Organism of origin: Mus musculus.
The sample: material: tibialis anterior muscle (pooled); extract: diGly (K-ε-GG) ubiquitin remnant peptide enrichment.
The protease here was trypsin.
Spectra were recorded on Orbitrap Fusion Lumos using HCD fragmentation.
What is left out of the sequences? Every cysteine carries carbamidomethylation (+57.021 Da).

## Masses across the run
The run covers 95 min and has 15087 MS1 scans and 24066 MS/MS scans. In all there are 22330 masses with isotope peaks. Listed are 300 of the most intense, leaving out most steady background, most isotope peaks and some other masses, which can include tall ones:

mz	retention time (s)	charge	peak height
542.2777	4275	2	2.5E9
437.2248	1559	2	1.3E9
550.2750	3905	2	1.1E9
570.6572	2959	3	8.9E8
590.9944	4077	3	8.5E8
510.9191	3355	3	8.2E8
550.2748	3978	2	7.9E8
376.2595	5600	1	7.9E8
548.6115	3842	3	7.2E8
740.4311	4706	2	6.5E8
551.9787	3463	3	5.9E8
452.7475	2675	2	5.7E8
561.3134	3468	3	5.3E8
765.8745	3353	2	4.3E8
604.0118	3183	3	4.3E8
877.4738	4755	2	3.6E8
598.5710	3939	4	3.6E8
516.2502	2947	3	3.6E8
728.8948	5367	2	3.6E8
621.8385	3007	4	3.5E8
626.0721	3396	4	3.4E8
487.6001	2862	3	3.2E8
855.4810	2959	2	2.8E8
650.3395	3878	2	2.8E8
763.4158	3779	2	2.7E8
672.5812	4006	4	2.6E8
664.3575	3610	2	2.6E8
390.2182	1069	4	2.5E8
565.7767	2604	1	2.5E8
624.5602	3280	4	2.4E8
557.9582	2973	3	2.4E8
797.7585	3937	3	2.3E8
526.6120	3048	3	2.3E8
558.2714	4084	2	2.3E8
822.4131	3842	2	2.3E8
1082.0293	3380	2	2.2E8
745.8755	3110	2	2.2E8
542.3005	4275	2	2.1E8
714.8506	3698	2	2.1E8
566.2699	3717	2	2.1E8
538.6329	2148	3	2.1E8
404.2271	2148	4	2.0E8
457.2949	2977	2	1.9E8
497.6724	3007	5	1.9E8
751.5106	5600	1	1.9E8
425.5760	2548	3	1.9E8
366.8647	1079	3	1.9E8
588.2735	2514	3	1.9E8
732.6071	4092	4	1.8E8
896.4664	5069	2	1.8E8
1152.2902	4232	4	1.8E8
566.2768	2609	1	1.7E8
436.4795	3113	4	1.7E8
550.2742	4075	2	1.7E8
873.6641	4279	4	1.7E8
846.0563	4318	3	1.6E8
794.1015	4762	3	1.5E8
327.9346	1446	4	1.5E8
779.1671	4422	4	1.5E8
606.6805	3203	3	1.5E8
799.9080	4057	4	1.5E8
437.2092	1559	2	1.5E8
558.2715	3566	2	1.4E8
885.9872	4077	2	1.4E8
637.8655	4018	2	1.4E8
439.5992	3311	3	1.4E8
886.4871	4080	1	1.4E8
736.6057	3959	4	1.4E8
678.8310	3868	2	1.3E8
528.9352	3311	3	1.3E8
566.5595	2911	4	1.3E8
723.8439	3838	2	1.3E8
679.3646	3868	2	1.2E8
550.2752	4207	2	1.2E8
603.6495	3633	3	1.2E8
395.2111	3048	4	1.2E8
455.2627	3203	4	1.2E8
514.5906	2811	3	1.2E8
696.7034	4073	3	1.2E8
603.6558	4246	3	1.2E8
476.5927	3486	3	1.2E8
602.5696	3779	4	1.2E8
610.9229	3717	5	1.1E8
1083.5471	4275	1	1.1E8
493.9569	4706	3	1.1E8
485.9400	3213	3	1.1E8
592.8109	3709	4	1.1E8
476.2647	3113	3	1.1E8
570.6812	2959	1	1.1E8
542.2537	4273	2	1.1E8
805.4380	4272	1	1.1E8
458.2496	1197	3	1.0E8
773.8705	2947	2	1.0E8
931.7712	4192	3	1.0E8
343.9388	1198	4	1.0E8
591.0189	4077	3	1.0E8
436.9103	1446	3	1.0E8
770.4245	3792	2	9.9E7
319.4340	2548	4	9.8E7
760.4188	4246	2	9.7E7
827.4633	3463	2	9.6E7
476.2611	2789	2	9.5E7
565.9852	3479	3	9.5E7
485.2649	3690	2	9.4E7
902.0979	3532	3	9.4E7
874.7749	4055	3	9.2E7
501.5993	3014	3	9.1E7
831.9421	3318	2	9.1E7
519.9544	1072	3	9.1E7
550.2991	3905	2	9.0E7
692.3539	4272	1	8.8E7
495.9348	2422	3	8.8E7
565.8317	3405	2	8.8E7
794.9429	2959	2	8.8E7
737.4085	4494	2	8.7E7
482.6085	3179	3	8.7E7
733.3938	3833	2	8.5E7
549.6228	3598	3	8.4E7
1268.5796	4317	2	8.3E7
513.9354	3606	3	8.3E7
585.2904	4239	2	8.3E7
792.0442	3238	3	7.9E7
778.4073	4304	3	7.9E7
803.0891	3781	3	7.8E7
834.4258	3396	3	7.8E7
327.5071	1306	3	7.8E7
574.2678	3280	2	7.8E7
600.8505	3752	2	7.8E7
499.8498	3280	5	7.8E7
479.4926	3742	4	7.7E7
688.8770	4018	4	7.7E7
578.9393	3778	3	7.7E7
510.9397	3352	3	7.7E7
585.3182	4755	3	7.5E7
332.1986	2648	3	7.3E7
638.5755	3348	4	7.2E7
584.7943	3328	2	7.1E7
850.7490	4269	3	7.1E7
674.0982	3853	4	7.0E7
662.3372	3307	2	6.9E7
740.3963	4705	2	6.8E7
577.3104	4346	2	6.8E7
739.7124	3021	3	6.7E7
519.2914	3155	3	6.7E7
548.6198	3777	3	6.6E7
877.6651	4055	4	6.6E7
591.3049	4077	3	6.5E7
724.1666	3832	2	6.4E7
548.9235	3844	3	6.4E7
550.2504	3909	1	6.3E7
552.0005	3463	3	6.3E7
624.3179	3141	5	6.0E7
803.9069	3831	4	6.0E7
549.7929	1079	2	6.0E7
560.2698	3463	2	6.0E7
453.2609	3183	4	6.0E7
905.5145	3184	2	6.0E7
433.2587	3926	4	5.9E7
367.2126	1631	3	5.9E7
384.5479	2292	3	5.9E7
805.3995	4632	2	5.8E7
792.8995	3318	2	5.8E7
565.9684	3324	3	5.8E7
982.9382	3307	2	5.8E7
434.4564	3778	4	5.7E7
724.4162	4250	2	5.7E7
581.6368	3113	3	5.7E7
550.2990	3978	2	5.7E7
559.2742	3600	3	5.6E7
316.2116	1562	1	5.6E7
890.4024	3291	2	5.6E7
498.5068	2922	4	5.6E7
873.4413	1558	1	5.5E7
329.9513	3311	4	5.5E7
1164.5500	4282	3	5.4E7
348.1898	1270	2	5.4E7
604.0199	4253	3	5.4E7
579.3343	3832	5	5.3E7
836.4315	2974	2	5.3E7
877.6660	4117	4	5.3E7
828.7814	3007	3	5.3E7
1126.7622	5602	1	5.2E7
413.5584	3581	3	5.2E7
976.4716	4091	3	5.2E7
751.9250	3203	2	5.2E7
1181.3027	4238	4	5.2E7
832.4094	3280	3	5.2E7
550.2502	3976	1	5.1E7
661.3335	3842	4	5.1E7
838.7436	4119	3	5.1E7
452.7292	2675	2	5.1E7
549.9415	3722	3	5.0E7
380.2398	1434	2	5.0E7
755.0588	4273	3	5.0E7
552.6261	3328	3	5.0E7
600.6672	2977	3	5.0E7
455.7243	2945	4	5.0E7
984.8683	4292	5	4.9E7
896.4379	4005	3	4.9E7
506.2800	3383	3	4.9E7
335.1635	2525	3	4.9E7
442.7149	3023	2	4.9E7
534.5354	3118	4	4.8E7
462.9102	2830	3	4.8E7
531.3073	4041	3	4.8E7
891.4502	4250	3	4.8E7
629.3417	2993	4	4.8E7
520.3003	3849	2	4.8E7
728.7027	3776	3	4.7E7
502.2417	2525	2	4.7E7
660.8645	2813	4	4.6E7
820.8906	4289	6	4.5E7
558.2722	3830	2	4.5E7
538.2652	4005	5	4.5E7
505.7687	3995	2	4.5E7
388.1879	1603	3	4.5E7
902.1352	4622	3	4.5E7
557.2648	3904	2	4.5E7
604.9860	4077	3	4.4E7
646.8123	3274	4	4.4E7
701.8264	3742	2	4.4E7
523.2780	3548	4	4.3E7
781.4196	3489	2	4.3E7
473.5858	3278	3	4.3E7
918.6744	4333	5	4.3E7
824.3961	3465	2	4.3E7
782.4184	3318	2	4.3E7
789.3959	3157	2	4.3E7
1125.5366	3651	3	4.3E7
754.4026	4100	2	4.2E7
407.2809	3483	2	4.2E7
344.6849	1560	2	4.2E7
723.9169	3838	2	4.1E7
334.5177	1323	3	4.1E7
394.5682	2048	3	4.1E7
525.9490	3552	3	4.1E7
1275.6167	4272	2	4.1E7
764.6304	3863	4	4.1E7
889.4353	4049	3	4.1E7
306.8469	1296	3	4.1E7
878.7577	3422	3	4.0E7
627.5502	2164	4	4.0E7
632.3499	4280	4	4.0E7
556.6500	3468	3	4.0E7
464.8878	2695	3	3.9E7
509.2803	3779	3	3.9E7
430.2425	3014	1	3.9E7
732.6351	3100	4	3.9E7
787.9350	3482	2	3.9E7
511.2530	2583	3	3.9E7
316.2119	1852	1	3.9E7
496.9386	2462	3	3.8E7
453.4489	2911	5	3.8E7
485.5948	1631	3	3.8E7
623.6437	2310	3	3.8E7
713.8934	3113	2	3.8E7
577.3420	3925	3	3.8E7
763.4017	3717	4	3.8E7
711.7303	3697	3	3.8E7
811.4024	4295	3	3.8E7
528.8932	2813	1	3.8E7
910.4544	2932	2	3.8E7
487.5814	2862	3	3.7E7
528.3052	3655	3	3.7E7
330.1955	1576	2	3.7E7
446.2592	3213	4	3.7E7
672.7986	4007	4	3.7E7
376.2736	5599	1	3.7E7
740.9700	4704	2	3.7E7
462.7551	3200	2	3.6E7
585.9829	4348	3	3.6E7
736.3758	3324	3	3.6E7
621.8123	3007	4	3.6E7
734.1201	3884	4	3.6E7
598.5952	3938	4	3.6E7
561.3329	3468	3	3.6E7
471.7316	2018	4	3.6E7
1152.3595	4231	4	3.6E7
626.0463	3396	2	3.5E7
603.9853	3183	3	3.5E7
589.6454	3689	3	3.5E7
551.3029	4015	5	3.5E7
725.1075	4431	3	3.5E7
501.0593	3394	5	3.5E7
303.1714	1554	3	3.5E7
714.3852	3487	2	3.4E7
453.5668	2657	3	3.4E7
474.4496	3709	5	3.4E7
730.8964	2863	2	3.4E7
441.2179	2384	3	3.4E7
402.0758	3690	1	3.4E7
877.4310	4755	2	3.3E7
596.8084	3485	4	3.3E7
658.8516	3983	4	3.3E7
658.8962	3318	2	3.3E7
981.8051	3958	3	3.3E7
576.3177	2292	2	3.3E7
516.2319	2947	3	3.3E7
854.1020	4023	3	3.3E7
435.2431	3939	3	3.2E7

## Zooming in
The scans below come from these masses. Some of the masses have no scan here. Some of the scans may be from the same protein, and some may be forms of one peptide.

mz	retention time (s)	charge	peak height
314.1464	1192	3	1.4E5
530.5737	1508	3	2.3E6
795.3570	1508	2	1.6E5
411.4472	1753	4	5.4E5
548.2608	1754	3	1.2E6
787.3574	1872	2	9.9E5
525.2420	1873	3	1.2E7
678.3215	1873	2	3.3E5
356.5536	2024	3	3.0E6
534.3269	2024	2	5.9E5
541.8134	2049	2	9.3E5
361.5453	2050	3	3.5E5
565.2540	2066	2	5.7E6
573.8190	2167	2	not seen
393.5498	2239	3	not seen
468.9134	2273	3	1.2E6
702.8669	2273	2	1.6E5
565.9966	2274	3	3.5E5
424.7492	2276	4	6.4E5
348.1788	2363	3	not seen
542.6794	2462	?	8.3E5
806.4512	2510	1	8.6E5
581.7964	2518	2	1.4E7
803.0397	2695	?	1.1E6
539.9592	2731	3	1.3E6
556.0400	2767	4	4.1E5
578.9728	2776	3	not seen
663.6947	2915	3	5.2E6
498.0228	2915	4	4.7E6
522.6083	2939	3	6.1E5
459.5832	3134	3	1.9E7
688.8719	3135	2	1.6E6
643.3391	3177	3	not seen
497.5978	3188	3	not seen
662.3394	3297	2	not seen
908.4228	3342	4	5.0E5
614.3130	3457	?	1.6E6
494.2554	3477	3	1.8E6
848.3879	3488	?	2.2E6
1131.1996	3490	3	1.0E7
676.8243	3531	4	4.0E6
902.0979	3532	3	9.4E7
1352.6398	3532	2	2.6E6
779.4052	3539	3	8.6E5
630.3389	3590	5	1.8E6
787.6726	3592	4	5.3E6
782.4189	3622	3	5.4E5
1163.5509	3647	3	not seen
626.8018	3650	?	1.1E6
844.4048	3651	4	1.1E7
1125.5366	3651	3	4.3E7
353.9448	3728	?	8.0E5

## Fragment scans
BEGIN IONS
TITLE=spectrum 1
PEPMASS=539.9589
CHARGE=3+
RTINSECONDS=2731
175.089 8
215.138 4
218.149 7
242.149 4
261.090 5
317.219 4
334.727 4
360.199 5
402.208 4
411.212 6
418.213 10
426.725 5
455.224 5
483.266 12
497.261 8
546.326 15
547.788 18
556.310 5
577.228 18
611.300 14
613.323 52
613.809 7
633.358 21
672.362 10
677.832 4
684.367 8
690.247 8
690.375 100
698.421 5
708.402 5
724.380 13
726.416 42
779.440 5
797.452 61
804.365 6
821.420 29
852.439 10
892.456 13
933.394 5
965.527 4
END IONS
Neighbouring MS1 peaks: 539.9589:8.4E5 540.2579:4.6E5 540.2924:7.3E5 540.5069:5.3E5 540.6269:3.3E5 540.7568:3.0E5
Interpretation: K(+114.04)AEIGIAMGSGTAVAK
Posterior probability: 99%
Source protein: Sarcoplasmic/endoplasmic reticulum calcium ATPase 1 (Atp2a1, Q8R429) (or a close relative)
Matched peaks:
690.375,y8
797.452,b7
726.416,b6
821.420,y9
633.358,y7
546.326,y6
892.456,y10
672.362,y8-H2O
218.149,y2
411.212,y9++
556.310,b4
779.440,b7-H2O
708.402,b6-H2O
698.421,a6
242.149,int(GIA)
317.219,y3
402.208,y9-H2O++
Probably mixed in: KM(+15.99)EGDLNEMEIQLNHANR (4+), giving y3 360.199, y4 497.261, b5 577.228, y5 611.300, y6 724.380, y7 852.439, b8 933.394, y8 965.527

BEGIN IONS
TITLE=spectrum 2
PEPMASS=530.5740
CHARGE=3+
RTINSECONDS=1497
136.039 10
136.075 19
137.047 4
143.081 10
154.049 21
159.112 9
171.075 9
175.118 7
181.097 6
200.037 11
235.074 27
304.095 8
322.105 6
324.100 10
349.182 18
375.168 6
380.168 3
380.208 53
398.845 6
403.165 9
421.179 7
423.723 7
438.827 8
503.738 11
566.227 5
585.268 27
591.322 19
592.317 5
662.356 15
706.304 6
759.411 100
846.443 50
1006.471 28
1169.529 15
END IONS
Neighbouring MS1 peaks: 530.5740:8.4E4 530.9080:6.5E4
Interpretation: SM(+15.99)SVYCSPAK(+114.04)SSR
Posterior probability: 99%
Source protein: Sarcoplasmic/endoplasmic reticulum calcium ATPase 1 (Atp2a1, Q8R429)
Matched peaks:
759.411,y6
380.208,y6++
846.443,y7
1006.471,y8
235.074,b2
585.268,y9++
591.322,y4
136.075,imm. Y
349.182,y3
662.356,y5
1169.529,y9
503.738,y8++
324.100,int(YC)
403.165,b4-H2O
171.075,b2-CH4SO
304.095,b3-H2O
175.118,y1
421.179,b4
423.723,y7++
322.105,b3
566.227,b5-H2O

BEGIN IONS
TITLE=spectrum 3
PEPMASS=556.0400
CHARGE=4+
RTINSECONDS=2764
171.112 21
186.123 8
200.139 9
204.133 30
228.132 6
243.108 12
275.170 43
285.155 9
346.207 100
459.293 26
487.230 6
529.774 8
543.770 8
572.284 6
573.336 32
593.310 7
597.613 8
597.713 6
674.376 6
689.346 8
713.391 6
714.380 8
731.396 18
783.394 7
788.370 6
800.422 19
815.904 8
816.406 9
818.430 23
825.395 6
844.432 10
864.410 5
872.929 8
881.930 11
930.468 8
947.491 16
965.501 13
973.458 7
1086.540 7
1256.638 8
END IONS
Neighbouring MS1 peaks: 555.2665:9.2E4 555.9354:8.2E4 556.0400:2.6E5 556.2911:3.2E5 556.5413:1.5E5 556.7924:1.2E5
Interpretation: AVNQDKK(+114.04)NMLFSGTNIAAGK
Posterior probability: 55%
Not ruled out: AVNQDK(+114.04)KNMLFSGTNIAAGK, 45%
Source protein: Sarcoplasmic/endoplasmic reticulum calcium ATPase 1 (Atp2a1, Q8R429) (or a close relative)
Matched peaks, assuming the first:
346.207,y4
275.170,y3
573.336,y6
204.133,y2
459.293,y5
818.430,y9
171.112,b2
800.422,y9-H2O
731.396,y8
947.491,y10-H2O
965.501,y10
243.108,int(NQ)
881.930,b15++
816.406,b14-NH3++
200.139,int(NI-CO)
285.155,b3
872.929,b15-H2O++
186.123,y2-H2O
1256.638,b10
714.380,y8-NH3
815.904,b14-H2O++
783.394,y14++
713.391,y8-H2O
228.132,int(NI)
674.376,y7
572.284,b9++

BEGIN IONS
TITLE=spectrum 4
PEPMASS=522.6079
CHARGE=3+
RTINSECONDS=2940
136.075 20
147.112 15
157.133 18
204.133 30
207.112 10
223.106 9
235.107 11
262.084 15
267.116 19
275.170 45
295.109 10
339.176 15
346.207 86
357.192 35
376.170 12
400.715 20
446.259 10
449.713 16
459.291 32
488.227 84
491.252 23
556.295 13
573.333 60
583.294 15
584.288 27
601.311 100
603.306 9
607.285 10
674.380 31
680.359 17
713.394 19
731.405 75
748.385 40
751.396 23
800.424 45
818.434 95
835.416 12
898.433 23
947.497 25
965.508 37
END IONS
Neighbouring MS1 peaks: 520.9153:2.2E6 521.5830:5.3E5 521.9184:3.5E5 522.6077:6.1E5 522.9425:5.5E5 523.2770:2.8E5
Interpretation: K(+114.04)NMLFSGTNIAAGK
Posterior probability: 99%
Source protein: Sarcoplasmic/endoplasmic reticulum calcium ATPase 1 (Atp2a1, Q8R429) (or a close relative)
Matched peaks:
601.311,b4
818.434,y9
346.207,y4
488.227,b3
731.405,y8
573.333,y6
800.424,y9-H2O
275.170,y3
748.385,b5
965.508,y10
357.192,b2
459.291,y5
674.380,y7
204.133,y2
584.288,b4-NH3
947.497,y10-H2O
400.715,y9-H2O++
713.394,y8-H2O
583.294,b4-H2O
339.176,b2-H2O
147.112,y1
835.416,b6
235.107,int(FS)
207.112,int(FS-CO)

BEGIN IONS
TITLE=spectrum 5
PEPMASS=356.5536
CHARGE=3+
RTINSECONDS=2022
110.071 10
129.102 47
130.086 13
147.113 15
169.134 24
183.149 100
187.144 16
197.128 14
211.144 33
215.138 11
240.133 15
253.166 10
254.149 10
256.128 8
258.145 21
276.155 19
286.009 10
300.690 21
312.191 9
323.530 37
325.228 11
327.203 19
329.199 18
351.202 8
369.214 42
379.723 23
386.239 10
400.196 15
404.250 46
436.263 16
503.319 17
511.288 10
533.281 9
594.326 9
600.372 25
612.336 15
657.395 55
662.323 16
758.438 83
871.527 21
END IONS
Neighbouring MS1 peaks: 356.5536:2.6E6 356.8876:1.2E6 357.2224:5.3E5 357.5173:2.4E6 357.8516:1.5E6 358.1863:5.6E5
Interpretation: VPLTGPVKEK
Posterior probability: 99%
Source protein: Sarcoplasmic/endoplasmic reticulum calcium ATPase 1 (Atp2a1, Q8R429)
Matched peaks:
183.149,int(PL-CO)
758.438,y7
657.395,y6
129.102,y1-H2O
404.250,y3
369.214,int(PLTG)
323.530,y9+++
211.144,int(PL)
600.372,y5
169.134,a2
379.723,y7++
300.690,y5++
871.527,y8
258.145,y2-H2O
276.155,y2
329.199,y6++
503.319,y4
187.144,int(LT-CO)
436.263,y8++
147.113,y1
197.128,b2
130.086,y1-NH3
215.138,int(LT)
254.149,int(GPV)
386.239,y3-H2O
312.191,int(PLT)
256.128,int(TGP)

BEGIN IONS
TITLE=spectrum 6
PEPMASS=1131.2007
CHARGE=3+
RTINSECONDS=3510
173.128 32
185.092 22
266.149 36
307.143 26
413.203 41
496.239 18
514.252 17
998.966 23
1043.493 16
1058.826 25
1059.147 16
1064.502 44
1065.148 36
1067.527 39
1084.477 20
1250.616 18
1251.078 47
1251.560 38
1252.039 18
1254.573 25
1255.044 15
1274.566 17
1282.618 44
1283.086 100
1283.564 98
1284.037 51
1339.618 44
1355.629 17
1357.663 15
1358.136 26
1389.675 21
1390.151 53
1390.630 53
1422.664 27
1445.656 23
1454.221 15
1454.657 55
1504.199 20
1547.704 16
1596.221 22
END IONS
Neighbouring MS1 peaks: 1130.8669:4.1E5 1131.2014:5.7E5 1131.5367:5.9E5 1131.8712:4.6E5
Interpretation: unknown

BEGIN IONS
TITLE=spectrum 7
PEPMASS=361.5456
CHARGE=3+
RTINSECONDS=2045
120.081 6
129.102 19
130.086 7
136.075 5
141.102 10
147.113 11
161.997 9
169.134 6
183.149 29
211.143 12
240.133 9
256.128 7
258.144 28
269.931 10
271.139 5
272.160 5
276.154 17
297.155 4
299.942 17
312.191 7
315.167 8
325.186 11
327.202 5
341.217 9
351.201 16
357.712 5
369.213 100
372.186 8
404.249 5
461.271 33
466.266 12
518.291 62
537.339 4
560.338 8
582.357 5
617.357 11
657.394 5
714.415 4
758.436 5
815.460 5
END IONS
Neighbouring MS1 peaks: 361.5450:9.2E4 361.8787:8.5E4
Against scan 5, this peptide measures about 14.98 Da heavier. Recurring here: that scan's y1 and y2. Shifted by that mass: that scan's y4 to 518.291 (y3 here).
Interpretation: PLTGPVK(+114.04)EK
Posterior probability: 99%
Source protein: Sarcoplasmic/endoplasmic reticulum calcium ATPase 1 (Atp2a1, Q8R429)
Matched peaks:
369.213,b4
518.291,y3
183.149,a2
258.144,y2-H2O
129.102,y1-H2O
276.154,y2
351.201,b4-H2O
211.143,b2
466.266,b5
147.113,y1
617.357,y4
341.217,a4
372.186,int(K(+114.04)E)
256.128,int(TGP)
130.086,y1-NH3
312.191,b3
272.160,int(LTG)
357.712,y5++
714.415,y5

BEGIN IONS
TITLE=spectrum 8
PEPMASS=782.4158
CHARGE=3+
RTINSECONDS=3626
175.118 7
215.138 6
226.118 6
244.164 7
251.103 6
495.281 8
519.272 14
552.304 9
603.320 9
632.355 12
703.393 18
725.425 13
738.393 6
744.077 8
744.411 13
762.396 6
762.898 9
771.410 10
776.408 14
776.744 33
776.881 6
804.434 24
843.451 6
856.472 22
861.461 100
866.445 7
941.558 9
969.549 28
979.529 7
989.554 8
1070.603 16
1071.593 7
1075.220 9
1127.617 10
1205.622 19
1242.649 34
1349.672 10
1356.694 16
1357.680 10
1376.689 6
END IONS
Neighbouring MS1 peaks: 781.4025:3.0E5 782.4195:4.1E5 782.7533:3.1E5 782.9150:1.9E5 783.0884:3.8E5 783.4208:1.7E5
Interpretation: DAGIRVIMITGDNKGTAIAICR
Posterior probability: 99%
Source protein: Sarcoplasmic/endoplasmic reticulum calcium ATPase 1 (Atp2a1, Q8R429)
Matched peaks:
861.461,y8
1242.649,b12
776.744,precursor-NH3+++
969.549,b9
804.434,y7
856.472,b8
703.393,y6
1070.603,b10
1356.694,b13
776.408,precursor-H2O+++
519.272,y4
725.425,b7
744.411,y21+++ iso1
632.355,y5
771.410,b15++
1127.617,b11
552.304,y10++
941.558,a9
762.898,b15-NH3++
989.554,y9
744.077,y21+++
495.281,y9++
175.118,y1
215.138,int(IT)
762.396,b15-H2O++
843.451,y8-H2O
1376.689,y13

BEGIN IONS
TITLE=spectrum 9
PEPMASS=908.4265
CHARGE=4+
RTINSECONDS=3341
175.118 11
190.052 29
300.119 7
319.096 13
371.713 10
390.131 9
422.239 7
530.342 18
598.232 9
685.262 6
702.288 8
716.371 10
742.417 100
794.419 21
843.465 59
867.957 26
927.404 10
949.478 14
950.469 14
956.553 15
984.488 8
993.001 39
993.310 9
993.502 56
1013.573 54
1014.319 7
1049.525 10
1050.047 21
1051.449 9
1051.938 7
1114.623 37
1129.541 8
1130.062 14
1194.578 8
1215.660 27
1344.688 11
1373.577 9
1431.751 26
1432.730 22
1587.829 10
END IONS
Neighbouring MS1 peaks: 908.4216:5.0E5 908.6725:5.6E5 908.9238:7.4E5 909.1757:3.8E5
Interpretation: (+42.01)-M(+15.99)EAAHSK(+114.04)STEECLSYFGVSETTGLTPDQVKR
Posterior probability: 99%
Source protein: Sarcoplasmic/endoplasmic reticulum calcium ATPase 1 (Atp2a1, Q8R429)
Matched peaks:
742.417,y6
843.465,y7
993.502,y18++ iso1
1013.573,y9
993.001,y18++
1114.623,y10
190.052,b1
1215.660,y11
867.957,y16++
1431.751,y13
794.419,y15++
530.342,y4
956.553,y8
949.478,y17++
319.096,b2
175.118,y1
1344.688,y12
927.404,b7
1049.525,y19++
371.713,y6++
1587.829,y15
716.371,y13++
390.131,b3
598.232,b5
1373.577,b11
1129.541,y20++
984.488,y18-NH3++
422.239,y7++
685.262,b6

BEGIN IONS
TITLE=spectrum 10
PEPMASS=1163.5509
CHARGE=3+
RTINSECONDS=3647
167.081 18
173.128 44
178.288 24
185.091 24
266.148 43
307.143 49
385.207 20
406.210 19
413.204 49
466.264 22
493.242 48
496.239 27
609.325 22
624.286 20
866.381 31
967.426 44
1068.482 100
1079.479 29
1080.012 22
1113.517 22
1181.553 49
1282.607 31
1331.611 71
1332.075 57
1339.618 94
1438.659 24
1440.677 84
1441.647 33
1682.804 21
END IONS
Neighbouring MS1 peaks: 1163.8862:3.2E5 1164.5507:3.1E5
Interpretation: SLPSVETLGCTSVICSDK(+114.04)TGTLTTNQMSVCK
Posterior probability: 99%
Source protein: Sarcoplasmic/endoplasmic reticulum calcium ATPase 1 (Atp2a1, Q8R429)
Matched peaks:
1068.482,y9
1339.618,y12
1440.677,y13
1331.611,y23++
1181.553,y10
413.204,int(PSVE)
307.143,y2
493.242,y4
173.128,a2
967.426,y8
1282.607,y11
866.381,y7
1438.659,y25++
185.091,int(PS)
466.264,b5-H2O
1682.804,y14
385.207,b4
624.286,y5
406.210,y3
167.081,int(PS-H2O)

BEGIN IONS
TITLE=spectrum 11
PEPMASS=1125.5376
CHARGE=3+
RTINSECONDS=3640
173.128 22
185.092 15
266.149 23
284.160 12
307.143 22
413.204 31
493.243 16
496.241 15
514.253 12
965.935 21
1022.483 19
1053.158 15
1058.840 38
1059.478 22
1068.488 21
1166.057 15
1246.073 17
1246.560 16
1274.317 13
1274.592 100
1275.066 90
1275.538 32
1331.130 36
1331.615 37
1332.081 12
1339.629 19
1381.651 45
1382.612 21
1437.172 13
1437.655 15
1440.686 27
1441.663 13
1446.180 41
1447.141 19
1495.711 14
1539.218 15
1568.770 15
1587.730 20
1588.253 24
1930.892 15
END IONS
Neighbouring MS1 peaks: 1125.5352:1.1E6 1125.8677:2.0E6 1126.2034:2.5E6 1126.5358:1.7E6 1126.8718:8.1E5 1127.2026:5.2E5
Against scan 10, the neutral mass is about 114.04 Da lighter. Recurring here: that scan's y2, y4, y9, y12 and y13. Moved by the same mass, divided by the ion's charge: that scan's y14 to 1568.770, y23++ to 1274.592, y25++ to 1381.651.
Interpretation: SLPSVETLGCTSVICSDKTGTLTTNQMSVCK
Posterior probability: 99%
Source protein: Sarcoplasmic/endoplasmic reticulum calcium ATPase 1 (Atp2a1, Q8R429)
Matched peaks:
1274.592,y23++
1381.651,y25++
1446.180,y26++
1058.840,y29+++
1331.130,y24++
413.204,int(PSVE)
1440.686,y13
266.149,int(PSV-H2O)
307.143,y2
173.128,a2
965.935,y17++
1068.488,y9
1587.730,y29++
1339.629,y12
1022.483,y18++
1246.073,y22++
493.243,y4
1930.892,y17
1166.057,y21++
1568.770,y14
1437.655,y26-NH3++
1539.218,y28++
185.092,int(PS)
1495.711,y27++
1441.663,b27++
1437.172,y26-H2O++
514.253,int(PSVET)
284.160,int(PSV)

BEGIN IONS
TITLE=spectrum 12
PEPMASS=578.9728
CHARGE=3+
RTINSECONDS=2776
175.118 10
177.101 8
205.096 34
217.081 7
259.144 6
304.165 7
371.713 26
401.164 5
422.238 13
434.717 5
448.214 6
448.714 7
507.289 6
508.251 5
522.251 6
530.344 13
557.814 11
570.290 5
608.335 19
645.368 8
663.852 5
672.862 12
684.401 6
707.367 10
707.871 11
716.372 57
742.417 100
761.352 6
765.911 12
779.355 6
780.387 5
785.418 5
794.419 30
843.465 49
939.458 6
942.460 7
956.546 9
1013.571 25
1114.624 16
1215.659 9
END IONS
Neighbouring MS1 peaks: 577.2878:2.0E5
Relative to scan 9, the neutral mass is about 1895.78 Da lighter. The peaks in common include that scan's y7, y7++, y8, y9, y10, y11, y13++ and y15++.
Interpretation: FGVSETTGLTPDQVKR
Posterior probability: 99%
Source protein: Sarcoplasmic/endoplasmic reticulum calcium ATPase 1 (Atp2a1, Q8R429)
Matched peaks:
742.417,y6
716.372,y13++
843.465,y7
205.096,b2
794.419,y15++
371.713,y6++
1013.571,y9
608.335,y11++
1114.624,y10
530.344,y4
422.238,y7++
672.862,y12++
765.911,y14++
557.814,y10++
707.871,y13-H2O++ iso1
707.367,y13-H2O++
175.118,y1
956.546,y8
1215.659,y11
177.101,a2
645.368,y5
217.081,int(SE)
304.165,b3
779.355,b8
507.289,y9++
761.352,b8-H2O
663.852,y12-H2O++
785.418,y15-H2O++

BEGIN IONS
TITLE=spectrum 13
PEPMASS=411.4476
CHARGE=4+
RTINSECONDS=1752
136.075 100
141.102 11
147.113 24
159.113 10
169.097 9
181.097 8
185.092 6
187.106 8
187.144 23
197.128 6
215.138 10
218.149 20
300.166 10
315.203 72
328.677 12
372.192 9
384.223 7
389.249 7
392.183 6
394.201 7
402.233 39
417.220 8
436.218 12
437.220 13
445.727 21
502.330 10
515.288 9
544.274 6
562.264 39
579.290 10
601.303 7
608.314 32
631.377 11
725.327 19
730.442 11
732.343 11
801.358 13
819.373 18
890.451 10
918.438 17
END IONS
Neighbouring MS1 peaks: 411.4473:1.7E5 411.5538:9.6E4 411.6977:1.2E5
Interpretation: DRK(+114.04)SMSVYCSPAK
Posterior probability: 99%
Source protein: Sarcoplasmic/endoplasmic reticulum calcium ATPase 1 (Atp2a1, Q8R429)
Matched peaks:
136.075,imm. Y
315.203,y3
562.264,y5
402.233,y4
147.113,y1
218.149,y2
725.327,y6
819.373,b6
918.438,b7
801.358,b6-H2O
141.102,int(PA-CO)
732.343,b5
159.113,int(SV-CO)
890.451,a7
169.097,int(PA)
187.106,int(SV)
384.223,y4-H2O
601.303,b4
185.092,int(SP)

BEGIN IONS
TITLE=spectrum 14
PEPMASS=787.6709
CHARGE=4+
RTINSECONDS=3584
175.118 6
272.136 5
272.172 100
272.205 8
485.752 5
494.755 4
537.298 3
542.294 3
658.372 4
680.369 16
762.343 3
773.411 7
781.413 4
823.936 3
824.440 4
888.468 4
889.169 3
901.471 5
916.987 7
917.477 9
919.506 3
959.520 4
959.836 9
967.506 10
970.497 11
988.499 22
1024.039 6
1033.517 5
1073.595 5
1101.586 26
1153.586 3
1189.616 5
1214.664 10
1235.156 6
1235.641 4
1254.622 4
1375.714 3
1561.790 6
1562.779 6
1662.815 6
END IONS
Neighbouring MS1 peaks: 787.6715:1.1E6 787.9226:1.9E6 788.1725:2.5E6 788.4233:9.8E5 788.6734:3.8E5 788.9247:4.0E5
Interpretation: STTLRVDQSILTGESVSVIKHTDPVPDPR
Posterior probability: 90%
Source protein: Sarcoplasmic/endoplasmic reticulum calcium ATPase 1 (Atp2a1, Q8R429) (or a close relative)
Matched peaks:
272.172,y2
1101.586,b10
988.499,b9
680.369,y6
970.497,b9-H2O
967.506,y18++
1214.664,b11
916.987,y17++
773.411,b7
1024.039,y19++
175.118,y1
1073.595,a10
901.471,b8
485.752,b9-H2O++
1033.517,y9
824.440,y15++ iso1
658.372,b12++
888.468,y16++
494.755,b9++
542.294,b5-NH3
823.936,y15++

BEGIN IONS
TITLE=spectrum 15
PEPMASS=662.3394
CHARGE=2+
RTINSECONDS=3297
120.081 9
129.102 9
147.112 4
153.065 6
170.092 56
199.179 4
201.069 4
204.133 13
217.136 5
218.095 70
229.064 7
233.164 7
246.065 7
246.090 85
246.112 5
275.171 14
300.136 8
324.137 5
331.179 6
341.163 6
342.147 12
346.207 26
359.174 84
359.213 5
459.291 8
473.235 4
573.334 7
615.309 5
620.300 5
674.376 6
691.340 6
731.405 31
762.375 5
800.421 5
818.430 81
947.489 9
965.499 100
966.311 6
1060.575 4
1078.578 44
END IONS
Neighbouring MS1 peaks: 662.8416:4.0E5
Against scan 4, the neutral mass is about 242.14 Da lighter. Recurring here: scan 4's y3, y4, y5, y6, y7, y8, y9 and y10. Shifted by that mass: that scan's b3 to 246.090 (b2 here), b4 to 359.174 (b3 here).
Interpretation: NMLFSGTNIAAGK
Posterior probability: 99%
Source protein: Sarcoplasmic/endoplasmic reticulum calcium ATPase 1 (Atp2a1, Q8R429) (or a close relative)
Matched peaks:
965.499,y10
246.090,b2
359.174,b3
818.430,y9
218.095,a2
1078.578,y11
731.405,y8
346.207,y4
275.171,y3
204.133,y2
342.147,b3-NH3
120.081,imm. F
947.489,y10-H2O
129.102,y1-H2O
459.291,y5
573.334,y6
229.064,b2-NH3
674.376,y7
341.163,b3-H2O
331.179,a3
800.421,y9-H2O
1060.575,y11-H2O
147.112,y1

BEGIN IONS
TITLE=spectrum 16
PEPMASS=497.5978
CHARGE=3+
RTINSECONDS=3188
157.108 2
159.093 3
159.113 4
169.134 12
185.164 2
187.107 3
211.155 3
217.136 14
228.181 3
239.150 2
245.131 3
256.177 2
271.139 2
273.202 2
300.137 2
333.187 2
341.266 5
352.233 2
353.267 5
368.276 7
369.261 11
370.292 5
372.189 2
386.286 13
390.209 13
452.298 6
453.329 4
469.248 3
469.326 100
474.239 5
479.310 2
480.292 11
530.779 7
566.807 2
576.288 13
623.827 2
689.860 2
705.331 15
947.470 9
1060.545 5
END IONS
Interpretation: IMSVIK(+114.04)EWGTGR
Posterior probability: 99%
Source protein: Sarcoplasmic/endoplasmic reticulum calcium ATPase 1 (Atp2a1, Q8R429)
Matched peaks:
705.331,y6
217.136,a2
390.209,y4
576.288,y5
947.470,y7
530.779,y8++
1060.545,y8
474.239,y7++
159.093,imm. W
245.131,b2
157.108,y1-H2O
333.187,y3
623.827,y10++

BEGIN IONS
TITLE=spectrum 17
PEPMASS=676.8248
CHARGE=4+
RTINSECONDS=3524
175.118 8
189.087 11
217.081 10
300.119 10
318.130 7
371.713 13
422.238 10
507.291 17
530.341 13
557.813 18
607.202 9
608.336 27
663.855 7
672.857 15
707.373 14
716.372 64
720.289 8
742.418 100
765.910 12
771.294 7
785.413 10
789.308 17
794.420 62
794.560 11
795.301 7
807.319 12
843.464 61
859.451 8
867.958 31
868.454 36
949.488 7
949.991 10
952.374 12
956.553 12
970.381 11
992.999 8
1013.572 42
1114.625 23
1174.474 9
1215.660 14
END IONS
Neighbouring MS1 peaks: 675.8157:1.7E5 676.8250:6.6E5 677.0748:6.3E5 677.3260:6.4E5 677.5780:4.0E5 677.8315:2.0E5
Compared with scan 12, the neutral mass is about 969.37 Da heavier. Recurring here: scan 12's y10, y10++, y11, y11++, y12++, y13++, y14++ and y15++. Shifted by that mass: that scan's b2 to 1174.474 (b10 here).
Interpretation: STEECLSYFGVSETTGLTPDQVKR
Posterior probability: 99%
Source protein: Sarcoplasmic/endoplasmic reticulum calcium ATPase 1 (Atp2a1, Q8R429)
Matched peaks:
742.418,y6
716.372,y13++
794.420,y15++
843.464,y7
1013.572,y9
868.454,y16++ iso1
867.958,y16++
608.336,y11++
1114.625,y10
557.813,y10++
507.291,y9++
789.308,b7-H2O
672.857,y12++
707.373,y13-H2O++
1215.660,y11
371.713,y6++
530.341,y4
765.910,y14++
956.553,y8
807.319,b7
952.374,b8-H2O
970.381,b8
189.087,b2
300.119,b3-H2O
949.991,y17++ iso1
785.413,y15-H2O++
422.238,y7++
217.081,int(SE)
607.202,b5
1174.474,b10
175.118,y1
992.999,y18++
720.289,b6
859.451,y16-NH3++
318.130,b3
663.855,y12-H2O++
949.488,y17++

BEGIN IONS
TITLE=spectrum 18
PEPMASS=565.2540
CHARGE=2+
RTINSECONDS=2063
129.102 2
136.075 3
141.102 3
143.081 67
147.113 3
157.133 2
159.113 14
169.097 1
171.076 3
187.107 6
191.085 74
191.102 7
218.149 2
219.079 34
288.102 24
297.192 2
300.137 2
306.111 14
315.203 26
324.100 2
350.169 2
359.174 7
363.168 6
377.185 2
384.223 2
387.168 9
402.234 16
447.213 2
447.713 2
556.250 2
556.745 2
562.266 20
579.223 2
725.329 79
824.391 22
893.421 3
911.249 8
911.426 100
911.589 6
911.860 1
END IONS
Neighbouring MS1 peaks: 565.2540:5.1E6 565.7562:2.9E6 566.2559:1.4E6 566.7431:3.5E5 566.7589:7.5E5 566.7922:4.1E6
Relative to scan 13, this peptide measures about 513.27 Da lighter. The peaks in common include that scan's y1, y2, y3, y4, y5 and y6. Moved by the same mass: that scan's b5 to 219.079 (b2 here), b6 to 306.111 (b3 here).
Interpretation: SMSVYCSPAK
Posterior probability: 99%
Source protein: Sarcoplasmic/endoplasmic reticulum calcium ATPase 1 (Atp2a1, Q8R429)
Matched peaks:
911.426,y8
725.329,y6
191.085,a2
219.079,b2
315.203,y3
288.102,b3-H2O
824.391,y7
562.266,y5
402.234,y4
306.111,b3
159.113,int(SV-CO)
387.168,b4-H2O
187.107,int(SV)
363.168,y6++
893.421,y8-H2O
147.113,y1
136.075,imm. Y
141.102,int(PA-CO)
556.745,precursor-NH3++
297.192,y3-H2O
556.250,precursor-H2O++
384.223,y4-H2O
218.149,y2
129.102,y1-H2O
350.169,int(SVY)
447.213,y8-H2O++
324.100,int(YC)
169.097,int(PA)

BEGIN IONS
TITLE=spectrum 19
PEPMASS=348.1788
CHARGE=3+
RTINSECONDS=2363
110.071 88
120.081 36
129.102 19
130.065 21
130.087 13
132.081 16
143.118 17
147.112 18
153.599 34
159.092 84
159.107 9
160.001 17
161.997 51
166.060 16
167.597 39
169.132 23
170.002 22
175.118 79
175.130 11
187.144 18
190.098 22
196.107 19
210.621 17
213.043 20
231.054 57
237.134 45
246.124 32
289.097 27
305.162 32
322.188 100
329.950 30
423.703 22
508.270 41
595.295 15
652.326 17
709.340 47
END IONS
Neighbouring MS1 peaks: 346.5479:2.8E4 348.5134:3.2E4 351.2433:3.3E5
Interpretation: PVHGGSWFR
Posterior probability: 99%
Source protein: Sarcoplasmic/endoplasmic reticulum calcium ATPase 1 (Atp2a1, Q8R429)
Matched peaks:
322.188,y2
110.071,imm. H
159.092,imm. W
175.118,y1
709.340,y6
237.134,int(VH)
508.270,y3
167.597,b3++
120.081,imm. F
305.162,y2-NH3
246.124,y3-NH3++
169.132,a2
423.703,y7++
196.107,b4++
652.326,y5
595.295,y4

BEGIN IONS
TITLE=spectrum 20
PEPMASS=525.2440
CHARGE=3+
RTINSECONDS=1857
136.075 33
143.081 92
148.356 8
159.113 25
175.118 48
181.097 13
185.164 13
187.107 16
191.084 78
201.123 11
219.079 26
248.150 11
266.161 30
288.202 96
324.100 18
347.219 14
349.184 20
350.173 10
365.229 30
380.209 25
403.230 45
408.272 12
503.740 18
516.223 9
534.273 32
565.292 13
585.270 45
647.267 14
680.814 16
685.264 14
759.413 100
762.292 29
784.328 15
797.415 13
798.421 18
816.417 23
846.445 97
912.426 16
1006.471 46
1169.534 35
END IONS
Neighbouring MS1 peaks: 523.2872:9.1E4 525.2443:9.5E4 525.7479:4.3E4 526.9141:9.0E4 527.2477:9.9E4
Relative to scan 2, this peptide measures about 15.99 Da lighter. The peaks in common include that scan's y3, y6, y6++, y7, y8, y8++, y9 and y9++. Moved by the same mass: scan 2's b2 to 219.079.
Interpretation: SMSVYCSPAK(+114.04)SSR
Posterior probability: 99%
Source protein: Sarcoplasmic/endoplasmic reticulum calcium ATPase 1 (Atp2a1, Q8R429)
Matched peaks:
759.413,y6
846.445,y7
191.084,a2
175.118,y1
1006.471,y8
585.270,y9++
1169.534,y9
136.075,imm. Y
219.079,b2
159.113,int(SV-CO)
380.209,y6++
349.184,y3
324.100,int(YC)
503.740,y8++
187.107,int(SV)
350.173,int(SVY)

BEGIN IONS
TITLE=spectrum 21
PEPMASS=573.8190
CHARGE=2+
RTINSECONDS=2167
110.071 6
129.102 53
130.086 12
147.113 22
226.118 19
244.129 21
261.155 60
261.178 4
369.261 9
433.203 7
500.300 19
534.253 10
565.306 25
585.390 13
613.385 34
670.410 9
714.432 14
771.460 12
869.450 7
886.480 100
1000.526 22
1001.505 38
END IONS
Interpretation: RVIMITGDNK
Posterior probability: 99%
Source protein: Sarcoplasmic/endoplasmic reticulum calcium ATPase 1 (Atp2a1, Q8R429) (or a close relative)
Matched peaks:
886.480,b8
261.155,y2
129.102,y1-H2O
613.385,b5
565.306,precursor-NH3++
1000.526,b9
147.113,y1
244.129,y2-NH3
500.300,b4
714.432,b6
585.390,a5
130.086,y1-NH3
771.460,b7
534.253,y5
369.261,b3
869.450,b8-NH3
433.203,y4

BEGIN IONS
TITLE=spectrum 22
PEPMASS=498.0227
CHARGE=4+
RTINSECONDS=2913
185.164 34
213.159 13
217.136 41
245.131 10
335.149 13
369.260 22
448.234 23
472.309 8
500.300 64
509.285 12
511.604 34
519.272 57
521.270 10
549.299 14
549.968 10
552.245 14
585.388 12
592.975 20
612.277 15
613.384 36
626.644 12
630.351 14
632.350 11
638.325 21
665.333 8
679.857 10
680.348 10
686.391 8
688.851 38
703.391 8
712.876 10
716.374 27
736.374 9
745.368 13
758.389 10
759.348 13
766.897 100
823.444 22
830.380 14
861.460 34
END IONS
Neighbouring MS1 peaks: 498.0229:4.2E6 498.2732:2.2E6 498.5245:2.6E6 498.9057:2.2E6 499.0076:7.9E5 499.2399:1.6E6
Interpretation: VIMITGDNKGTAIAICRR
Posterior probability: 90%
Source protein: Sarcoplasmic/endoplasmic reticulum calcium ATPase 1 (Atp2a1, Q8R429)
Matched peaks:
766.897,y14++
511.604,y14+++
185.164,a2
716.374,y13++
823.444,y15++
592.975,y16+++
630.351,y11++
549.299,y15+++
213.159,b2
509.285,y9++
758.389,y14-NH3++
Probably mixed in: REYYFAITM(+15.99)ER (3+), giving y4 552.245, b4 612.277, b5 759.348, b6 830.380

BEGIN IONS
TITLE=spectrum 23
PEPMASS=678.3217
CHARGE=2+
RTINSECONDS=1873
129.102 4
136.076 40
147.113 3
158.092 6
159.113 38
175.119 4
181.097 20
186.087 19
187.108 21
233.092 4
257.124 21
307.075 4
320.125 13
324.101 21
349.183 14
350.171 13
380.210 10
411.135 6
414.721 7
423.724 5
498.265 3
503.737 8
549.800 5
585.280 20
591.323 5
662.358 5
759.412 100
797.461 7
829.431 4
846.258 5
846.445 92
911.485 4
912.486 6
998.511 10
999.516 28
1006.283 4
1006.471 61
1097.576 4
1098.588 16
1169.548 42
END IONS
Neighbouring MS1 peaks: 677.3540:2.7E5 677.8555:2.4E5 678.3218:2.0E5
Compared with scan 20, this peptide measures about 218.08 Da lighter. The two peak together, so the shorter may have broken off the longer in the ion source. The peaks in common include scan 20's y3, y6, y6++, y7, y8, y8++, y9 and y9++.
Interpretation: SVYCSPAK(+114.04)SSR
Posterior probability: 99%
Source protein: Sarcoplasmic/endoplasmic reticulum calcium ATPase 1 (Atp2a1, Q8R429)
Matched peaks:
759.412,y6
846.445,y7
1006.471,y8
1169.548,y9
136.076,imm. Y
159.113,a2
187.108,b2
324.101,int(YC)
585.280,y9++
349.183,y3
350.171,b3
380.210,y6++
503.737,y8++
414.721,y7-H2O++
158.092,y1-NH3
411.135,int(YCS)
662.358,y5
423.724,y7++
591.323,y4
175.119,y1
498.265,int(SPAK(+114.04))

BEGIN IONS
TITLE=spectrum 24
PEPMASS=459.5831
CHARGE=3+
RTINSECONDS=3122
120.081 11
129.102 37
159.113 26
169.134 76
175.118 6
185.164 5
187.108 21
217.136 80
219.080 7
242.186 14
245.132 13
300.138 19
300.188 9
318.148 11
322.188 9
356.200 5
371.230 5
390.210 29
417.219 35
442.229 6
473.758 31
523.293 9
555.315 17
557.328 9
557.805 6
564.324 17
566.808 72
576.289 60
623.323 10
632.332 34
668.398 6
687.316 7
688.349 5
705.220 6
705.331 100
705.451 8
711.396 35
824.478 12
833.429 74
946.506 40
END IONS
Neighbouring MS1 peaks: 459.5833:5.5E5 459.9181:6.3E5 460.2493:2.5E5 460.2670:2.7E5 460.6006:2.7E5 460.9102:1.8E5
Against scan 16, the neutral mass is about 114.04 Da lighter. Shared peaks include that scan's b2, y4, y5 and y6. Moved by the same mass, divided by the ion's charge: that scan's y7 to 833.429, y7++ to 417.219, y8 to 946.506, y8++ to 473.758, y10++ to 566.808.
Interpretation: IMSVIKEWGTGR
Posterior probability: 99%
Source protein: Sarcoplasmic/endoplasmic reticulum calcium ATPase 1 (Atp2a1, Q8R429)
Matched peaks:
705.331,y6
217.136,a2
833.429,y7
566.808,y10++
576.289,y5
946.506,y8
417.219,y7++
632.332,y11++
473.758,y8++
390.210,y4
159.113,int(SV-CO)
187.108,int(SV)
300.138,int(MSV-H2O)
242.186,int(IK)
245.132,b2
318.148,int(MSV)
623.323,y11-H2O++
523.293,y9++
219.080,int(MS)
687.316,y6-H2O
175.118,y1
557.805,y10-H2O++
371.230,int(IKE)

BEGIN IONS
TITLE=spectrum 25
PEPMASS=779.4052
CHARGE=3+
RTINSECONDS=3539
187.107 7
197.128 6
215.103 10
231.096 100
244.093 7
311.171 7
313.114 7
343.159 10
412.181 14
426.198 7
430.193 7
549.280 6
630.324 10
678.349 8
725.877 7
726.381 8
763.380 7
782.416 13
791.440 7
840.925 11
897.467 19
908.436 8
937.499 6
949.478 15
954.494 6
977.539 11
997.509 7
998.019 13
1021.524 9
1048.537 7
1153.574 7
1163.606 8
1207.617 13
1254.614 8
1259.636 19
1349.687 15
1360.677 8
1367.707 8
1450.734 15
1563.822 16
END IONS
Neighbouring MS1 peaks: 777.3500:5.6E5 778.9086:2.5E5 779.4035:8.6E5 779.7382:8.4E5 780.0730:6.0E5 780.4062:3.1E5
Interpretation: VDQSILTGESVSVIKHTDPVPD
Posterior probability: 85%
Source protein: Sarcoplasmic/endoplasmic reticulum calcium ATPase 1 (Atp2a1, Q8R429) (or a close relative)
Matched peaks:
231.096,y2
897.467,y17++
412.181,b4-H2O
1207.617,y11
998.019,y19++ iso1
840.925,y16++
343.159,b3
215.103,b2
1021.524,y9
908.436,y8
997.509,y19++
430.193,b4
244.093,int(DQ)
187.107,a2
197.128,int(PV)

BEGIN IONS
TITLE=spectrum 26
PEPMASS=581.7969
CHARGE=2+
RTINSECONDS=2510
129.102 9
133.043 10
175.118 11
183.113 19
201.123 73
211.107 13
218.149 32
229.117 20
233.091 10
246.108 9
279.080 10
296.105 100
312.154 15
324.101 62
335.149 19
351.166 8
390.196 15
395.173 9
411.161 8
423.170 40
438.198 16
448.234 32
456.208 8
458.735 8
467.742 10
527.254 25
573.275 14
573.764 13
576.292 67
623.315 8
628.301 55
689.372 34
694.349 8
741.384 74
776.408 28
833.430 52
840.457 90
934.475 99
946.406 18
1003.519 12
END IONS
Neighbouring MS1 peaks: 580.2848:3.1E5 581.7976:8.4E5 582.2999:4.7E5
Interpretation: EVTGSIQLCR
Posterior probability: 99%
Source protein: Sarcoplasmic/endoplasmic reticulum calcium ATPase 1 (Atp2a1, Q8R429)
Matched peaks:
934.475,y8
201.123,a2
576.292,y4
833.430,y7
689.372,y5
448.234,y3
776.408,y6
229.117,b2
335.149,y2
312.154,b3-H2O
211.107,b2-H2O
175.118,y1
467.742,y8++
133.043,imm. C(cam)
246.108,int(TGS)
456.208,b5-H2O
458.735,y8-H2O++

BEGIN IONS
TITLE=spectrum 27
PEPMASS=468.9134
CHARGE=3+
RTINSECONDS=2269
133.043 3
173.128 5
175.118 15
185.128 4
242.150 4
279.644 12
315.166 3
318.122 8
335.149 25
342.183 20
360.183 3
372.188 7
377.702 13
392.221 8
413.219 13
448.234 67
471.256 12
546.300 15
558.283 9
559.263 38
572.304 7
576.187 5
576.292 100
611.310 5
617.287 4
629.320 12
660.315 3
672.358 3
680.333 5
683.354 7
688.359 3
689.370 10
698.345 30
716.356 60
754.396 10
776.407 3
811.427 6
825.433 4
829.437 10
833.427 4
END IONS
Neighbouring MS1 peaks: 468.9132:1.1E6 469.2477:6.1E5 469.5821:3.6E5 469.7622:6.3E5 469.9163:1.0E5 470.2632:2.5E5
Relative to scan 26, this peptide measures about 242.14 Da heavier. Recurring here: that scan's y1, y2, y3, y4, y5, y6 and y7. Moved by the same mass: scan 26's b2 to 471.256 (b3 here).
Interpretation: K(+114.04)EVTGSIQLCR
Posterior probability: 99%
Source protein: Sarcoplasmic/endoplasmic reticulum calcium ATPase 1 (Atp2a1, Q8R429)
Matched peaks:
576.292,y4
448.234,y3
716.356,b6
559.263,y4-NH3
698.345,b6-H2O
335.149,y2
175.118,y1
629.320,b5
471.256,b3
689.370,y5
829.437,b7
558.283,y4-H2O
318.122,y2-NH3
372.188,b2
572.304,b4
811.427,b7-H2O
611.310,b5-H2O
833.427,y7
242.150,int(IQ)
688.359,a6
776.407,y6
315.166,b5++
133.043,imm. C(cam)

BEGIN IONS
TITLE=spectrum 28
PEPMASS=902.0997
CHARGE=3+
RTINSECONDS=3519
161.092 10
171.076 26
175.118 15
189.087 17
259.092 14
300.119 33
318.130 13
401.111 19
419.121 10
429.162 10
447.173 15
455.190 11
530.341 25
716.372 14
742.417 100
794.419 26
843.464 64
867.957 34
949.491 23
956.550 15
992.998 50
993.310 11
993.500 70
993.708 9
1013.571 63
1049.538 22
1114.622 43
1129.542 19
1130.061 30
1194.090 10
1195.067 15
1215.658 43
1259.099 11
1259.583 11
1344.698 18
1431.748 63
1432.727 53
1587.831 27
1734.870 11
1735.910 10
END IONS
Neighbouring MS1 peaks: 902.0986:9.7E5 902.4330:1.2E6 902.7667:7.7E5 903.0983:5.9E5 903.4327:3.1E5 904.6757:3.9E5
The same neutral mass as scan 17, in a different charge state and at about the same time. The peaks in common include that scan's y9, y10, y11, y13++, y15++, y16++, y17++ and y18++.
Interpretation: STEECLSYFGVSETTGLTPDQVKR
Posterior probability: 99%
Source protein: Sarcoplasmic/endoplasmic reticulum calcium ATPase 1 (Atp2a1, Q8R429)
Matched peaks:
742.417,y6
993.500,y18++ iso1
843.464,y7
1013.571,y9
1431.748,y13
992.998,y18++
1215.658,y11
1114.622,y10
867.957,y16++
300.119,b3-H2O
1587.831,y15
171.076,b2-H2O
794.419,y15++
530.341,y4
949.491,y17++
1049.538,y19++
401.111,int(EEC-H2O)
1129.542,y20++
1344.698,y12
189.087,b2
956.550,y8
447.173,b4
175.118,y1
716.372,y13++
259.092,int(EE)
318.130,b3
1734.870,y16
455.190,int(SYFG)
1194.090,y21++
161.092,a2
429.162,b4-H2O
419.121,int(EEC)

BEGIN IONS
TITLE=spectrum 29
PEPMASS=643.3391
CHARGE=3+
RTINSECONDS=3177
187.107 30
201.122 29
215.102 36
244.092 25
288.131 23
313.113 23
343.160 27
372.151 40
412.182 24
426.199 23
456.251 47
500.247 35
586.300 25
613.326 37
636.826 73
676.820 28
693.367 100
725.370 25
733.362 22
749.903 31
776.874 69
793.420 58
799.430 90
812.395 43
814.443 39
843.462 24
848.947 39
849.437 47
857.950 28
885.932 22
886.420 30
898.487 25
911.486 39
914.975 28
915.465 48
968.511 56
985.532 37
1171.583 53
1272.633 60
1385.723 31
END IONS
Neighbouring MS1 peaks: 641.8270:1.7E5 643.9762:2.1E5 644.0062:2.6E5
Relative to scan 25, the neutral mass is about 408.20 Da lighter. Recurring here: that scan's b2 and b3. Shifted by that mass, divided by the ion's charge: scan 25's y8 to 500.247 (y4 here), y9 to 613.326 (y5 here), y11 to 799.430 (y7 here), y16++ to 636.826 (y12++ here), y17++ to 693.367 (y13++ here).
Interpretation: VDQSILTGESVSVIKHTD
Posterior probability: 99%
Source protein: Sarcoplasmic/endoplasmic reticulum calcium ATPase 1 (Atp2a1, Q8R429) (or a close relative)
Matched peaks:
693.367,y13++
799.430,y7
636.826,y12++
1272.633,y12
793.420,y15++
968.511,y9-NH3
1171.583,y11
372.151,y3
814.443,b8
848.947,y16-NH3++
985.532,y9
613.326,y5
215.102,b2
500.247,y4
749.903,y14++
1385.723,y13
187.107,a2
201.122,int(SI)
914.975,y17++
343.160,b3
244.092,int(DQ)
586.300,y11++
898.487,y8
412.182,b4-H2O

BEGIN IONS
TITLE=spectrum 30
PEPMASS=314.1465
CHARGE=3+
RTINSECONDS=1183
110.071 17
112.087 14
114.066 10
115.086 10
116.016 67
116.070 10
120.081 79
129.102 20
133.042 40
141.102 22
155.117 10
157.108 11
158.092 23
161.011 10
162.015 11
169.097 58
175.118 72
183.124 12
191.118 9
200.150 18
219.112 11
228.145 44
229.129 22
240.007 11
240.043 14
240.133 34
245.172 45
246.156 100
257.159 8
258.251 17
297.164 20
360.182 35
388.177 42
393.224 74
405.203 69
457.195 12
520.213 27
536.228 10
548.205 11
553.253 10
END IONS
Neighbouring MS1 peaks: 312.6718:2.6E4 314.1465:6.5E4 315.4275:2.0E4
Interpretation: RACCFAR
Posterior probability: 99%
Source protein: Sarcoplasmic/endoplasmic reticulum calcium ATPase 1 (Atp2a1, Q8R429)
Matched peaks:
246.156,y2
120.081,imm. F
393.224,y3
175.118,y1
228.145,b2
388.177,b3
133.042,imm. C(cam)
360.182,a3
520.213,a4
158.092,y1-NH3
229.129,y2-NH3
200.150,a2
112.087,imm. R-NH3
157.108,y1-H2O
548.205,b4
219.112,int(FA)
553.253,y4
536.228,y4-NH3
191.118,int(FA-CO)

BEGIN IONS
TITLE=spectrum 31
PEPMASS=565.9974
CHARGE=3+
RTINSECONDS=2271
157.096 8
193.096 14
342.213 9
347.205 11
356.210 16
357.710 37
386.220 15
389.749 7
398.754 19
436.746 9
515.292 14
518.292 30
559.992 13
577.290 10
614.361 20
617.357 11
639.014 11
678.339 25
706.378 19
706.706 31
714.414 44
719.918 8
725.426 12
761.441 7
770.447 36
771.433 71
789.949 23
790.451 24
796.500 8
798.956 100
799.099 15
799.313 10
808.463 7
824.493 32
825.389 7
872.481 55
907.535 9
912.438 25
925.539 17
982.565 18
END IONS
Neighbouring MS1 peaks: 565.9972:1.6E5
Compared with scan 7, this peptide measures about 613.36 Da heavier. Recurring here: scan 7's y3, y4, y5 and y5++. Shifted by that mass: that scan's b2 to 824.493 (b8 here), b3 to 925.539 (b9 here), b4 to 982.565 (b10 here).
Interpretation: VGTTRVPLTGPVK(+114.04)EK
Posterior probability: 98%
Source protein: Sarcoplasmic/endoplasmic reticulum calcium ATPase 1 (Atp2a1, Q8R429)
Matched peaks:
798.956,y14++
771.433,y6
872.481,y7
714.414,y5
357.710,y5++
770.447,y13++
824.493,b8
518.292,y3
790.451,y14-H2O++ iso1
789.949,y14-H2O++
614.361,b6
982.565,b10
925.539,b9
356.210,b7++
386.220,y6++
515.292,b5
559.992,precursor-H2O+++
617.357,y4
347.205,b7-H2O++
342.213,int(VK(+114.04))
436.746,y7++
907.535,b9-H2O
719.918,y12++
796.500,a8
157.096,b2
761.441,y13-H2O++

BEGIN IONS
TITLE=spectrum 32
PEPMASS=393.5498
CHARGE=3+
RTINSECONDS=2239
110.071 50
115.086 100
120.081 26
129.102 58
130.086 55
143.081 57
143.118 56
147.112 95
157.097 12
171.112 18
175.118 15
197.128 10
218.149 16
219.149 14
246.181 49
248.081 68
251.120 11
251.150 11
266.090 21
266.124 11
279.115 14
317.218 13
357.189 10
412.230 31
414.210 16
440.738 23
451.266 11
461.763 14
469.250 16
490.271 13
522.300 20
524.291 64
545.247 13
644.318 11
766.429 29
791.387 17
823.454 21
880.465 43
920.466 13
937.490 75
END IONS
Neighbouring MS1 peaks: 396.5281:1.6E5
Interpretation: AAVGNK(+114.04)MFVK
Posterior probability: 99%
Source protein: Sarcoplasmic/endoplasmic reticulum calcium ATPase 1 (Atp2a1, Q8R429)
Matched peaks:
115.086,a2
147.112,y1
937.490,y7
524.291,y4
129.102,y1-H2O
143.081,b2
143.118,int(AV-CO)
130.086,y1-NH3
246.181,y2
880.465,y6
766.429,y5
120.081,imm. F
440.738,y6++
171.112,int(AV)
469.250,y7++
414.210,int(GNK(+114.04))
279.115,int(MF)
920.466,y7-NH3
545.247,int(GNK(+114.04)M)
157.097,int(VG)
251.120,int(MF-CO)
357.189,int(NK(+114.04))
197.128,y3++

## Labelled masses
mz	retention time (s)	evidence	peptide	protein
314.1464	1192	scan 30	RACCFAR	Atp2a1
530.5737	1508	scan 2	SM(+15.99)SVYCSPAK(+114.04)SSR	Atp2a1
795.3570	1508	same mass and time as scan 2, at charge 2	SM(+15.99)SVYCSPAK(+114.04)SSR	Atp2a1
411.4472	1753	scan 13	DRK(+114.04)SMSVYCSPAK	Atp2a1
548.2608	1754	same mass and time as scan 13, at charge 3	DRK(+114.04)SMSVYCSPAK	Atp2a1
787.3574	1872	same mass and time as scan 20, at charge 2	SMSVYCSPAK(+114.04)SSR	Atp2a1
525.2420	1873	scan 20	SMSVYCSPAK(+114.04)SSR	Atp2a1
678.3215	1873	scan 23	SVYCSPAK(+114.04)SSR	Atp2a1
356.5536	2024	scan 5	VPLTGPVKEK	Atp2a1
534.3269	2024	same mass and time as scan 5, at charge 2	VPLTGPVKEK	Atp2a1
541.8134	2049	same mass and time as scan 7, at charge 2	PLTGPVK(+114.04)EK	Atp2a1
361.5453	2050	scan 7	PLTGPVK(+114.04)EK	Atp2a1
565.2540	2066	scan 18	SMSVYCSPAK	Atp2a1
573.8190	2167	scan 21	RVIMITGDNK	Atp2a1 (or a close relative)
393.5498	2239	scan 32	AAVGNK(+114.04)MFVK	Atp2a1
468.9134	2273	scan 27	K(+114.04)EVTGSIQLCR	Atp2a1
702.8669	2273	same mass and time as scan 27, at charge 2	K(+114.04)EVTGSIQLCR	Atp2a1
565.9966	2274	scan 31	VGTTRVPLTGPVK(+114.04)EK	Atp2a1
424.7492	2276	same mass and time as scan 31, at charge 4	VGTTRVPLTGPVK(+114.04)EK	Atp2a1
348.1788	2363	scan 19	PVHGGSWFR	Atp2a1
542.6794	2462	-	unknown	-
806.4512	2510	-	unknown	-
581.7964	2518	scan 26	EVTGSIQLCR	Atp2a1
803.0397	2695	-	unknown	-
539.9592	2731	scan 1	K(+114.04)AEIGIAMGSGTAVAK	Atp2a1 (or a close relative)
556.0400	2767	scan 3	AVNQDKK(+114.04)NMLFSGTNIAAGK (site uncertain)	Atp2a1 (or a close relative)
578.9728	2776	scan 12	FGVSETTGLTPDQVKR	Atp2a1
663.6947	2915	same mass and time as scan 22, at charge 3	VIMITGDNKGTAIAICRR	Atp2a1
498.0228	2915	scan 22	VIMITGDNKGTAIAICRR	Atp2a1
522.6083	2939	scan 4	K(+114.04)NMLFSGTNIAAGK	Atp2a1 (or a close relative)
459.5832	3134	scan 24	IMSVIKEWGTGR	Atp2a1
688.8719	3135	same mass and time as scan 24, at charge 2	IMSVIKEWGTGR	Atp2a1
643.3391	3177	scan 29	VDQSILTGESVSVIKHTD	Atp2a1 (or a close relative)
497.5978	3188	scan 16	IMSVIK(+114.04)EWGTGR	Atp2a1
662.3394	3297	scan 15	NMLFSGTNIAAGK	Atp2a1 (or a close relative)
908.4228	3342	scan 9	(+42.01)-M(+15.99)EAAHSK(+114.04)STEECLSYFGVSETTGLTPDQVKR	Atp2a1
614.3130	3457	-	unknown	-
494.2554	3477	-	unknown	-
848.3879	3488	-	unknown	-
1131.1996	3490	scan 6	unknown	-
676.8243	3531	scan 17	STEECLSYFGVSETTGLTPDQVKR	Atp2a1
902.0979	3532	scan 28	STEECLSYFGVSETTGLTPDQVKR	Atp2a1
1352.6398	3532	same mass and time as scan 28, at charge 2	STEECLSYFGVSETTGLTPDQVKR	Atp2a1
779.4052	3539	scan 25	VDQSILTGESVSVIKHTDPVPD	Atp2a1 (or a close relative)
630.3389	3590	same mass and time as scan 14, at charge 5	STTLRVDQSILTGESVSVIKHTDPVPDPR	Atp2a1 (or a close relative)
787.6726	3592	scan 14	STTLRVDQSILTGESVSVIKHTDPVPDPR	Atp2a1 (or a close relative)
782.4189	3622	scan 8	DAGIRVIMITGDNKGTAIAICR	Atp2a1
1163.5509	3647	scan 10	SLPSVETLGCTSVICSDK(+114.04)TGTLTTNQMSVCK	Atp2a1
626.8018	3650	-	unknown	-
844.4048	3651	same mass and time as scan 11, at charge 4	SLPSVETLGCTSVICSDKTGTLTTNQMSVCK	Atp2a1
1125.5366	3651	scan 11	SLPSVETLGCTSVICSDKTGTLTTNQMSVCK	Atp2a1
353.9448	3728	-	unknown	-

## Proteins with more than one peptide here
- Scans 1, 2, 3, 4, 5, 7, 8, 9, 10, 11, 12, 13, 14, 15, 16, 17, 18, 19, 20, 21, 22, 23, 24, 25, 26, 27, 28, 29, 30, 31 and 32: 27 peptides of Sarcoplasmic/endoplasmic reticulum calcium ATPase 1 (Atp2a1, Q8R429). These scans cover residues 1-31, 170-218, 282-290, 335-365, 490-515, 530-556, 605-638, 672-678 and 713-728 of its 994 residues. 8 of the peptides could also come from a close relative.